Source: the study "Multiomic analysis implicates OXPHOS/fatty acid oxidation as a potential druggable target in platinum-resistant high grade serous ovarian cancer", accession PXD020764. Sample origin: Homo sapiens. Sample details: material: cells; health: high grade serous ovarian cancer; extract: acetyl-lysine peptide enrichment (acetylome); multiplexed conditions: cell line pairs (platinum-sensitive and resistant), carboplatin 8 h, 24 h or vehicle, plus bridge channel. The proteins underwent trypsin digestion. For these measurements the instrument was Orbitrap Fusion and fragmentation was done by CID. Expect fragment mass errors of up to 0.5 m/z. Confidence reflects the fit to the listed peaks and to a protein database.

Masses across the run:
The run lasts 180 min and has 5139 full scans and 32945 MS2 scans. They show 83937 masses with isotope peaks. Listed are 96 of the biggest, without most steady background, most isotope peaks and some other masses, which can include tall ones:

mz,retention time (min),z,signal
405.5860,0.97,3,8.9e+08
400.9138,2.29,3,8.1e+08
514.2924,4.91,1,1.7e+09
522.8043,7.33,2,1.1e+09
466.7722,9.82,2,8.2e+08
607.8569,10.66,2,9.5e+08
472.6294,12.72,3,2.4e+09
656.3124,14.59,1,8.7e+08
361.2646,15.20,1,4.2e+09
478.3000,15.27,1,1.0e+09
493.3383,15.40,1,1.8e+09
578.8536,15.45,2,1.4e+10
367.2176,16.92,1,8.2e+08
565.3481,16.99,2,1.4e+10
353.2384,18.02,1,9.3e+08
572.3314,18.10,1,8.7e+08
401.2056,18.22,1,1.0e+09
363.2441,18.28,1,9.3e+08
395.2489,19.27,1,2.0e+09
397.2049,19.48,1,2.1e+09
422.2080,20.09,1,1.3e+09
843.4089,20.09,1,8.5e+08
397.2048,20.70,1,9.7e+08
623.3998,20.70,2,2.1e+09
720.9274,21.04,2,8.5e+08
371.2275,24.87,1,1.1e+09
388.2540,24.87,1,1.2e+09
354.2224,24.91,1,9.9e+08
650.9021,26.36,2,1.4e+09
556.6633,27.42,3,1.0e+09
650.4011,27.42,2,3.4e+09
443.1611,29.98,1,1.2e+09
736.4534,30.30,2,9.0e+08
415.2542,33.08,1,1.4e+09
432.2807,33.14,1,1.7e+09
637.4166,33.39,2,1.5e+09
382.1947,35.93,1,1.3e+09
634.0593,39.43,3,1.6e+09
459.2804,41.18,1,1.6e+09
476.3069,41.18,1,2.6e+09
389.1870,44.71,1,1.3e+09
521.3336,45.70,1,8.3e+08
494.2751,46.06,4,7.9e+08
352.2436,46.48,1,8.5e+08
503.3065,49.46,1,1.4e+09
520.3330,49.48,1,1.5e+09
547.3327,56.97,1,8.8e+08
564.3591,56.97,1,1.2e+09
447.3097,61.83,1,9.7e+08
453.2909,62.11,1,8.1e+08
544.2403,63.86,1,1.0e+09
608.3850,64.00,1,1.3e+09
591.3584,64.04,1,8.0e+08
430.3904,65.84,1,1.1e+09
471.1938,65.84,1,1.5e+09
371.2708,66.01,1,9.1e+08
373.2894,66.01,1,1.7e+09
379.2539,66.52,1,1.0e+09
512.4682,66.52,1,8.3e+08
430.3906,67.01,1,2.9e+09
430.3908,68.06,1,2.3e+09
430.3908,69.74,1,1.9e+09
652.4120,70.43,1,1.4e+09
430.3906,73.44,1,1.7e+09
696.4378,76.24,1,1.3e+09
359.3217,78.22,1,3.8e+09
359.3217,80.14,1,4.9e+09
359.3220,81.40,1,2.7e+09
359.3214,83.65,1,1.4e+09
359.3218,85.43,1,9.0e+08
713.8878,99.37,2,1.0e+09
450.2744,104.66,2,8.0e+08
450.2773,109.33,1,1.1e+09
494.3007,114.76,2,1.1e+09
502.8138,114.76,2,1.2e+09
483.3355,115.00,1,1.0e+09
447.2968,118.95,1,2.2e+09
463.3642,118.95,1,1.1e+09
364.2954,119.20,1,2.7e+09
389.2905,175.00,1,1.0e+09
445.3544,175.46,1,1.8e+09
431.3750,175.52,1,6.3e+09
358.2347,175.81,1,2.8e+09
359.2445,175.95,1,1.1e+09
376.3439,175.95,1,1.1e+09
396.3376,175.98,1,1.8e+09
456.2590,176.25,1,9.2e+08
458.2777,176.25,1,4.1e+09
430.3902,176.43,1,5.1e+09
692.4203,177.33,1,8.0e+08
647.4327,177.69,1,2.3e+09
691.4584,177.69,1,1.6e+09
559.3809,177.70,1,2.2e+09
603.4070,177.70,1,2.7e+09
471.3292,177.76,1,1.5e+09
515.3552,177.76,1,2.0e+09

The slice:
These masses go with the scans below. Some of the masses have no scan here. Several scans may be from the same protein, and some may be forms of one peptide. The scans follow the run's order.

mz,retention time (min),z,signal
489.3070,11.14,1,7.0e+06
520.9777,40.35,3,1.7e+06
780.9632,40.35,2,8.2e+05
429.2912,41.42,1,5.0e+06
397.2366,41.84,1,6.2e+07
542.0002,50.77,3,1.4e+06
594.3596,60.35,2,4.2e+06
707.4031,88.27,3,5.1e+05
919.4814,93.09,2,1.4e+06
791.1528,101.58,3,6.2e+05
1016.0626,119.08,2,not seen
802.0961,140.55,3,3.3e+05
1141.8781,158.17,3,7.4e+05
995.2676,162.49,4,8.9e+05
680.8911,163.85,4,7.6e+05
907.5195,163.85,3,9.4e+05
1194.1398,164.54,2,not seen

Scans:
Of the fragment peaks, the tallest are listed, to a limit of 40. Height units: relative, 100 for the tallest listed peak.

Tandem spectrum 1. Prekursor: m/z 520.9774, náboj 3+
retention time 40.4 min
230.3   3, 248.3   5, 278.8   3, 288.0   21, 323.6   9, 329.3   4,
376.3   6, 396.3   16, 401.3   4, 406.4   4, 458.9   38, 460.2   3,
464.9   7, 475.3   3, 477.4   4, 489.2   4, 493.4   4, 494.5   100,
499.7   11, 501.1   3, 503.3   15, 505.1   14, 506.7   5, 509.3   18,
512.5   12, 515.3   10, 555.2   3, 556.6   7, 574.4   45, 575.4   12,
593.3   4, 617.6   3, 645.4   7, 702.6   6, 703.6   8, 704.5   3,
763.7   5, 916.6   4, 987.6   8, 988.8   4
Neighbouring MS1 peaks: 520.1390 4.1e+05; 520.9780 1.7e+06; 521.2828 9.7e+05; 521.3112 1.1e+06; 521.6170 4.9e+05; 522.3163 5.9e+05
Identified fragments: 376.3 y1 +K[TMT6plex], 477.4 y2 +T, 574.4 y3 +P, 288.0 y3²⁺, 645.4 y4 +A, 323.6 y4²⁺, 916.6 b7, 458.9 b7²⁺, 987.6 b8 +A, 494.5 b8²⁺, 593.3 b10²⁺ +PT, 329.3 b5-H2O²⁺, 575.4 y3 M+1
Assignment: [TMT6plex]-TAMAAAK[Acetyl]APTK[TMT6plex]
Reliability: 0.98
Other candidates: -
Source protein: Large ribosomal subunit protein eL24 (RPL24, P83731)

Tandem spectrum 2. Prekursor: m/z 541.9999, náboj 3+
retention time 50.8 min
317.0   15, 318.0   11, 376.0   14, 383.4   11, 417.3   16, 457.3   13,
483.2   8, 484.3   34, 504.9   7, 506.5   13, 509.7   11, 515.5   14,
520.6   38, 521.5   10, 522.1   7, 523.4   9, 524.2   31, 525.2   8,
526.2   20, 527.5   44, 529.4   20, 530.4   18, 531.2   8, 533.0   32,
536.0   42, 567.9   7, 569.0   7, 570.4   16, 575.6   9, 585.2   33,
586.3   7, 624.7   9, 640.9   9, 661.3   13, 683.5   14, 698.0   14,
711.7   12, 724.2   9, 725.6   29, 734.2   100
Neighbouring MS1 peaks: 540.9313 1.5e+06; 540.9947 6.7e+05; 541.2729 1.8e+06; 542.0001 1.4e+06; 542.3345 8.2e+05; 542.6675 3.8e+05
Identified fragments: 417.3 y3 +NQR, 585.2 y5 +PA, 527.5 y9²⁺, 640.9 y11²⁺ +LI, 457.3 b2 +[TMT6plex]-NL, 570.4 b3 +I, 683.5 b4 +I, 520.6 b7²⁺ +TVR, 569.0 b8²⁺ +P, 661.3 b10²⁺ +AN, 725.6 b11²⁺ +Q, 536.0 parent-H2O³⁺, 586.3 y5 M+1
Assignment: [TMT6plex]-NLIITVRPANQR
Reliability: 0.99
Other candidates: -
Source protein: Partitioning defective 6 homolog beta (PARD6B, Q9BYG5)

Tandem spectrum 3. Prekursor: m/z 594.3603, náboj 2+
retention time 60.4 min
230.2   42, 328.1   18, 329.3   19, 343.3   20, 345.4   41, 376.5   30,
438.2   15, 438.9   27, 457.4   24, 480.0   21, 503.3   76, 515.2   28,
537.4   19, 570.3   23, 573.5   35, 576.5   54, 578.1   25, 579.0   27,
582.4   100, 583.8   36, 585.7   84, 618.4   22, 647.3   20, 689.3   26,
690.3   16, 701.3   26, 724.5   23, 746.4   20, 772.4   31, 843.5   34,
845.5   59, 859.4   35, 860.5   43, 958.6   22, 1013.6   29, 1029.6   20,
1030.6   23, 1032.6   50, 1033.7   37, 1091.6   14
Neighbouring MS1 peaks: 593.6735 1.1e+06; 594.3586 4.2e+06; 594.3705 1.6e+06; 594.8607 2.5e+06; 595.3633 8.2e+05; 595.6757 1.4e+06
Identified fragments: 345.4 y2 +K[Acetyl]R, 618.4 y5 +MAA, 845.5 y7 +NI, 343.3 b1 +[TMT6plex]-L, 457.4 b2 +N, 570.3 b3 +I, 701.3 b4 +M, 772.4 b5 +A, 843.5 b6 +A, 1013.6 b7 +K[Acetyl], 328.1 y2-NH3, 585.7 parent-H2O²⁺
Assignment: [TMT6plex]-LNIMAAK[Acetyl]R
Reliability: 0.99
Other candidates: -
Source protein: Catenin alpha-1 (CTNNA1, P35221)

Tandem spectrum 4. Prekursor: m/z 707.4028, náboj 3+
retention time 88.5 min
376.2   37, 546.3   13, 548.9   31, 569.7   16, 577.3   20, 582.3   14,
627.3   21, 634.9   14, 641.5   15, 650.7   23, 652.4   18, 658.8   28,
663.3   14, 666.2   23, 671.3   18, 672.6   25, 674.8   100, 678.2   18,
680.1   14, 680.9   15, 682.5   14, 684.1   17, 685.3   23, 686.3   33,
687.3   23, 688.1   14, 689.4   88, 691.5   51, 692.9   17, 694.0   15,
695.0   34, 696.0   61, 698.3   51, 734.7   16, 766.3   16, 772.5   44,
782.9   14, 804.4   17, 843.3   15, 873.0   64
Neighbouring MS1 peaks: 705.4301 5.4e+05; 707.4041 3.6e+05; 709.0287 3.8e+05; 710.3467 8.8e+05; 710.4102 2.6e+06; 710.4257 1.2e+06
Identified fragments: 376.2 y1 +K[TMT6plex], 546.3 y2 +K[Acetyl], 804.4 y5 +GSN, 674.8 y10²⁺, 641.5 b4, 772.5 b5 +M, 548.9 b8²⁺ +PNI, 577.3 b9²⁺ +G, 658.8 b10²⁺ +Y, 873.0 b14²⁺, 569.7 y8²⁺ or y13³⁺
Assignment: [TMT6plex]-GQILMPNIGYGSNK[Acetyl]K[TMT6plex]
Reliability: 0.90
Other candidates: -
Source protein: Large ribosomal subunit protein eL32 (RPL32, P62910)

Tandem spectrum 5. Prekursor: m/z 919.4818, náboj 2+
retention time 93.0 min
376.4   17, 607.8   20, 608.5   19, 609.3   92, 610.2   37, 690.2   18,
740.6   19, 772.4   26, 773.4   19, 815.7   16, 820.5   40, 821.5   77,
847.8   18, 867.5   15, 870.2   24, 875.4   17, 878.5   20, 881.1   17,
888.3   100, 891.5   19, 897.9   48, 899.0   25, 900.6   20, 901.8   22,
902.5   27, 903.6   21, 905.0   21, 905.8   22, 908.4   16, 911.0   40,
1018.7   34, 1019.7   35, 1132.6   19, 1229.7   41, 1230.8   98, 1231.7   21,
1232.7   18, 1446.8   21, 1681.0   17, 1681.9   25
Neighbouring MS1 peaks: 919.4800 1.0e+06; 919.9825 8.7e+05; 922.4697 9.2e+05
Identified fragments: 608.5 y6, 820.5 y8 +IV, 1229.7 y11 +YFV, 609.3 b3 +[TMT6plex]-YTD, 772.4 b4 +Y, 1018.7 b6 +FV, 1230.8 b8 +IV, 902.5 y9-NH3, 891.5 a5, 911.0 parent-H2O²⁺, 610.2 b3 M+1, 1231.7 b8 M+1
Assignment: [TMT6plex]-YTDYFVIVSGTSTR
Reliability: 0.90
Other candidates: -
Source protein: Mitochondrial assembly of ribosomal large subunit protein 1 (MALSU1, Q96EH3)

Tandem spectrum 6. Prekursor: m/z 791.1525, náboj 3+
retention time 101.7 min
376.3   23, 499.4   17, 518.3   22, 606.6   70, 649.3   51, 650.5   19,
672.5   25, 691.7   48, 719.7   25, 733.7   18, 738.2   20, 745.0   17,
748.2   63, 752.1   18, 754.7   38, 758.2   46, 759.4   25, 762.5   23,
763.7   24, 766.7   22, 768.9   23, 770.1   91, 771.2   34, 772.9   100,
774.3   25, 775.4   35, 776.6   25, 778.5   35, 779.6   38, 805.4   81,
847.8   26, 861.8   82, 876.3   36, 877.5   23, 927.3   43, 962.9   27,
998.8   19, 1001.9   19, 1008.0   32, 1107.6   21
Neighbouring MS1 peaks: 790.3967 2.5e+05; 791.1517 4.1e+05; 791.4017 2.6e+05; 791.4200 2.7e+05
Identified fragments: 376.3 y1 +K[TMT6plex], 518.3 y3 +AA, 649.3 y4 +M, 762.5 y5 +I, 876.3 y6 +N, 752.1 y11²⁺, 499.4 b5²⁺, 606.6 b7²⁺ +VD, 691.7 b8²⁺ +K[Acetyl], 748.2 b9²⁺ +L, 805.4 b10²⁺ +N, 861.8 b11²⁺ +I, 927.3 b12²⁺ +M, 962.9 b13²⁺ +A, 650.5 y4 M+1
Assignment: [TMT6plex]-ALK[TMT6plex]PEVDK[Acetyl]LNIMAAK[TMT6plex] selected as M+1
Reliability: 0.95
Other candidates: -
Source protein: Catenin alpha-1 (CTNNA1, P35221)

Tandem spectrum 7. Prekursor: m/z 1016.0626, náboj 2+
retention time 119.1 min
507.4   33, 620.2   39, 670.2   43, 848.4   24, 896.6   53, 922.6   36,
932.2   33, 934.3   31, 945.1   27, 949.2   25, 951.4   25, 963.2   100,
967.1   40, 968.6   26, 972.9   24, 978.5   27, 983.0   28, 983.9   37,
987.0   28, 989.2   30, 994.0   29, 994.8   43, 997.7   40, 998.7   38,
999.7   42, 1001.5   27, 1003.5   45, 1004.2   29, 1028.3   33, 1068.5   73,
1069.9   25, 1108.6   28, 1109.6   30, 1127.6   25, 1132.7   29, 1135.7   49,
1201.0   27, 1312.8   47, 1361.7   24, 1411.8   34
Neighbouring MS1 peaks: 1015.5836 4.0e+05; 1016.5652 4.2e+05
Identified fragments: 670.2 y3 +FFK[TMT6plex], 896.6 y5 +II, 1068.5 y7 +GD, 1312.8 y9 +ED, 1411.8 y10 +V, 507.4 b2 +[TMT6plex]-NY, 620.2 b3 +I, 848.4 b5 +VE, 1135.7 b8 +DGD, 1361.7 b10 +II
Assignment: [TMT6plex]-NYIVEDGDIIFFK[TMT6plex]
Reliability: 0.99
Other candidates: -
Source protein: Obg-like ATPase 1 (OLA1, Q9NTK5)

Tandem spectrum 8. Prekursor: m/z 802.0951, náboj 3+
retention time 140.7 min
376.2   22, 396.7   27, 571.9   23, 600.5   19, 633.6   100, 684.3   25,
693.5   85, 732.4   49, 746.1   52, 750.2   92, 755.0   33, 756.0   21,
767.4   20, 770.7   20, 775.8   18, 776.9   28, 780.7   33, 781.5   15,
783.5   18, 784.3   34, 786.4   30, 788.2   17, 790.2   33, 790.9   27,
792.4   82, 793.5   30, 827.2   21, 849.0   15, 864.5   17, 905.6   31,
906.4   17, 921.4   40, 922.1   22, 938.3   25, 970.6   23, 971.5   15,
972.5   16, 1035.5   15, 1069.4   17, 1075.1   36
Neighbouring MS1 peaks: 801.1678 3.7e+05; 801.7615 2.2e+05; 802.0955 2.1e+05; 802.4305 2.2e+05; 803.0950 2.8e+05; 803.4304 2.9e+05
Identified fragments: 376.2 y1 +K[TMT6plex], 792.4 y5, 396.7 y5²⁺, 905.6 y6 +I, 972.5 b6, 571.9 b8²⁺ +GI, 600.5 b9²⁺ +G, 693.5 b10²⁺ +W, 750.2 b11²⁺ +L, 793.5 y5 M+1, 906.4 y6 M+1
Assignment: [TMT6plex]-TYDTYVGIGWLIPGM[Oxidation]DK[TMT6plex] selected as M+1
Reliability: 0.85
Other candidates: another sequence or form - 0.15
Source protein: Peptidyl-prolyl cis-trans isomerase FKBP9 (FKBP9, O95302)

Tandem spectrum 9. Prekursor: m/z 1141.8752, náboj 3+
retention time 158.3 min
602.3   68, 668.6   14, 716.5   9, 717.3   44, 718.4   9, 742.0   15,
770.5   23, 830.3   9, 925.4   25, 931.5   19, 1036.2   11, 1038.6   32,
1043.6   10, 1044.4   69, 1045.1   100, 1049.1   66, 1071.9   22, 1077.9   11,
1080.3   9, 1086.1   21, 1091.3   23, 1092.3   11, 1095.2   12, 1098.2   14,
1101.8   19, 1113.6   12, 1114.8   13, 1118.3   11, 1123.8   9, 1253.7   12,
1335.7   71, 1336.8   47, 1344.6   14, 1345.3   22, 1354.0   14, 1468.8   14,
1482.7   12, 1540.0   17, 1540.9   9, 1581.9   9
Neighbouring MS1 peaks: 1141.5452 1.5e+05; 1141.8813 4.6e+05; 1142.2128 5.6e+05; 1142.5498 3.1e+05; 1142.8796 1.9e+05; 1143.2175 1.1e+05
Identified fragments: 602.3 y5, 717.3 y6 +D, 830.3 y7 +I, 931.5 y8 +T, 1091.3 y9 +C[Carbamidomethyl], 1335.7 y11 +PF, 668.6 y11²⁺, 1482.7 y12 +F, 742.0 y12²⁺, 1086.1 y19²⁺, 925.4 b6, 1038.6 b7 +L, 1253.7 b9 +TN, 1468.8 b11 +SQ, 1540.0 b12 +A, 1045.1 b17²⁺, 1354.0 b22²⁺, 1581.9 b26²⁺, 1036.2 b17-H2O²⁺, 1345.3 b22-H2O²⁺, 718.4 y6 M+1, 1092.3 y9 M+1, 1336.8 y11 M+1, 1540.9 b12 M+1
Assignment: [TMT6plex]-STFFNVLTNSQASAEN[Deamidated]FPFC[Carbamidomethyl]TIDPNESR
Reliability: 0.45
Other candidates: [TMT6plex]-STFFNVLTNSQASAENFPFC[Carbamidomethyl]TIDPNESR selected as M+1 - 0.35; another sequence or form - 0.20
Source protein: Obg-like ATPase 1 (OLA1, Q9NTK5)

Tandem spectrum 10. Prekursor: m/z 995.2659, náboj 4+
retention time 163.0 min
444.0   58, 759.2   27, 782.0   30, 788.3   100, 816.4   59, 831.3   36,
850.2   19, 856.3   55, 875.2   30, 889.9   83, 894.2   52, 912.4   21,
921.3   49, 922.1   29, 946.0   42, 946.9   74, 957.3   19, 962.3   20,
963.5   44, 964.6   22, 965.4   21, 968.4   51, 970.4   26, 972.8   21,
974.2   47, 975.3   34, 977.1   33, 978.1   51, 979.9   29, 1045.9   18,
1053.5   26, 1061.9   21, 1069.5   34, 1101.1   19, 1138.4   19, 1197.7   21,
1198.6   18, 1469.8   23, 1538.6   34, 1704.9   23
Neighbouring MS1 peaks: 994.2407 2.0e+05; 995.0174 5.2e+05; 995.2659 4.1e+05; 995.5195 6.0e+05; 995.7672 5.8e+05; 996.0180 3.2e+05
Identified fragments: 1053.5 y9, 1197.7 y11 +GS, 1469.8 y15, 921.3 y18²⁺ +HSF, 444.0 b4²⁺, 816.4 b11²⁺, 889.9 b12²⁺ +F, 1069.5 b15²⁺ +LVF, 1138.4 b16²⁺ +H, 759.2 b16³⁺, 856.3 b19³⁺ +SFG, 875.2 b20³⁺ +G, 894.2 b21³⁺ +G, 788.3 b17³⁺ or b10²⁺, 946.9 b13²⁺ or b23³⁺, 1198.6 y11 M+1
Assignment: [TMT6plex]-K[TMT6plex]LADQC[Carbamidomethyl]TGLQ[Deamidated]GFLVFHSFGGGTGSGFTSLLMER
Reliability: 0.40
Other candidates: [TMT6plex]-K[TMT6plex]LADQ[Deamidated]C[Carbamidomethyl]TGLQGFLVFHSFGGGTGSGFTSLLMER - 0.30; [TMT6plex]-K[TMT6plex]LADQC[Carbamidomethyl]TGLQGFLVFHSFGGGTGSGFTSLLMER selected as M+1 - 0.10; another sequence or form - 0.20
Source protein: Tubulin alpha-1B chain (TUBA1B, P68363) (or a close relative), if the peptide is right

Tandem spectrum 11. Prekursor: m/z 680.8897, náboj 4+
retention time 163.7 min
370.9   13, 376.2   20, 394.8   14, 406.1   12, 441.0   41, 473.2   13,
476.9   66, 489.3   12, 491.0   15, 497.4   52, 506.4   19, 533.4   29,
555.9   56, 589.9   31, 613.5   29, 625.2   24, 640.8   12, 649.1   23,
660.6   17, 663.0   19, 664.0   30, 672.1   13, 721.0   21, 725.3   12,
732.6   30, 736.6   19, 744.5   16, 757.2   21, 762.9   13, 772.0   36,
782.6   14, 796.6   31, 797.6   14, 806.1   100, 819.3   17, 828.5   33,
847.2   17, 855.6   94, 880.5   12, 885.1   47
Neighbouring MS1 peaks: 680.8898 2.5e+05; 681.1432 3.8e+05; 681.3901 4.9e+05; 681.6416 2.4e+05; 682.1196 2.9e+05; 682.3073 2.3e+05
Identified fragments: 376.2 y1 +K[TMT6plex], 473.2 y2 +P, 476.9 y6²⁺, 533.4 y7²⁺ +L, 589.9 y8²⁺ +L, 732.6 y11²⁺ +DVA, 806.1 y12²⁺ +F, 855.6 y13²⁺ +V, 736.6 b12²⁺, 772.0 b13²⁺ +A, 828.5 b14²⁺ +L, 885.1 b15²⁺ +L, 880.5 b7-H2O
Assignment: [TMT6plex]-DIPGQASLVFDVALLDLHNPK[TMT6plex]
Reliability: 0.99
Other candidates: -
Source protein: Peptidyl-prolyl cis-trans isomerase FKBP9 (FKBP9, O95302)

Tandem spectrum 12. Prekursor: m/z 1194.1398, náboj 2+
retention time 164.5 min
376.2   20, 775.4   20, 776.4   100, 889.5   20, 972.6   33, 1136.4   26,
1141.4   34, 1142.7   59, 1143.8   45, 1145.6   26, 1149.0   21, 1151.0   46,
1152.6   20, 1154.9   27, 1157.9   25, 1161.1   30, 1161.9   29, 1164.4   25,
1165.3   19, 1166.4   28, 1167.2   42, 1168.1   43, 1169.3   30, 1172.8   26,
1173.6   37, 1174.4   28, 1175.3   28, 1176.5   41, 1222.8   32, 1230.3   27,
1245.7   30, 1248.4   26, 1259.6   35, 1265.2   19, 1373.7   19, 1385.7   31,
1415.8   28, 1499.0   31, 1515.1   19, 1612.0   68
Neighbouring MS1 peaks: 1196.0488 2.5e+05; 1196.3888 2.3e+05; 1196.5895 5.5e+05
Identified fragments: 376.2 y1 +K[TMT6plex], 776.4 y5, 889.5 y6 +I, 1245.7 y9 +GWL, 1415.8 y11 +GI, 1515.1 y12 +V, 972.6 b6, 1142.7 b8 +GI, 1385.7 b10 +GW, 1499.0 b11 +L, 1612.0 b12 +I, 1143.8 b8 M+1
Assignment: [TMT6plex]-TYDTYVGIGWLIPGMDK[TMT6plex]
Reliability: 0.90
Other candidates: -
Source protein: Peptidyl-prolyl cis-trans isomerase FKBP9 (FKBP9, O95302)

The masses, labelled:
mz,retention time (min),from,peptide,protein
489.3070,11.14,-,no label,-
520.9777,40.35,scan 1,[TMT6plex]-TAMAAAK[Acetyl]APTK[TMT6plex],RPL24
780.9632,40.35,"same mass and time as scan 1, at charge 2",[TMT6plex]-TAMAAAK[Acetyl]APTK[TMT6plex],RPL24
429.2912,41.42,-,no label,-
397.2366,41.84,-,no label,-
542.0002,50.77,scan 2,[TMT6plex]-NLIITVRPANQR,PARD6B
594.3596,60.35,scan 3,[TMT6plex]-LNIMAAK[Acetyl]R,CTNNA1
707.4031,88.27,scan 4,[TMT6plex]-GQILMPNIGYGSNK[Acetyl]K[TMT6plex],RPL32
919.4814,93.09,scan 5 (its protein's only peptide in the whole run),[TMT6plex]-YTDYFVIVSGTSTR,MALSU1 (rests on one peptide)
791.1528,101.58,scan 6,[TMT6plex]-ALK[TMT6plex]PEVDK[Acetyl]LNIMAAK[TMT6plex] selected as M+1,CTNNA1
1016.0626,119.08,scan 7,[TMT6plex]-NYIVEDGDIIFFK[TMT6plex],OLA1
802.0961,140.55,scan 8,[TMT6plex]-TYDTYVGIGWLIPGM[Oxidation]DK[TMT6plex] selected as M+1,FKBP9
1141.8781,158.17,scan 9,[TMT6plex]-STFFNVLTNSQASAEN[Deamidated]FPFC[Carbamidomethyl]TIDPNESR (modification uncertain),OLA1
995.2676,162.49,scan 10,[TMT6plex]-K[TMT6plex]LADQC[Carbamidomethyl]TGLQ[Deamidated]GFLVFHSFGGGTGSGFTSLLMER (only a guess),"TUBA1B (or a close relative), if the peptide is right"
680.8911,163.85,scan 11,[TMT6plex]-DIPGQASLVFDVALLDLHNPK[TMT6plex],FKBP9
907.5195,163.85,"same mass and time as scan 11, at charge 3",[TMT6plex]-DIPGQASLVFDVALLDLHNPK[TMT6plex],FKBP9
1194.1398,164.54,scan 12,[TMT6plex]-TYDTYVGIGWLIPGMDK[TMT6plex],FKBP9

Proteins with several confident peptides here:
- Scans 3 and 6: 2 peptides of Catenin alpha-1 (CTNNA1, P35221). These scans cover residues 179-194 of its 906 residues.
- Scans 7 and 9: 2 peptides of Obg-like ATPase 1 (OLA1, Q9NTK5). These scans cover residues 36-63 and 374-386 of its 396 residues.
- Scans 8, 11 and 12: 2 peptides of Peptidyl-prolyl cis-trans isomerase FKBP9 (FKBP9, O95302). These scans cover residues 192-208 and 237-257 of its 570 residues.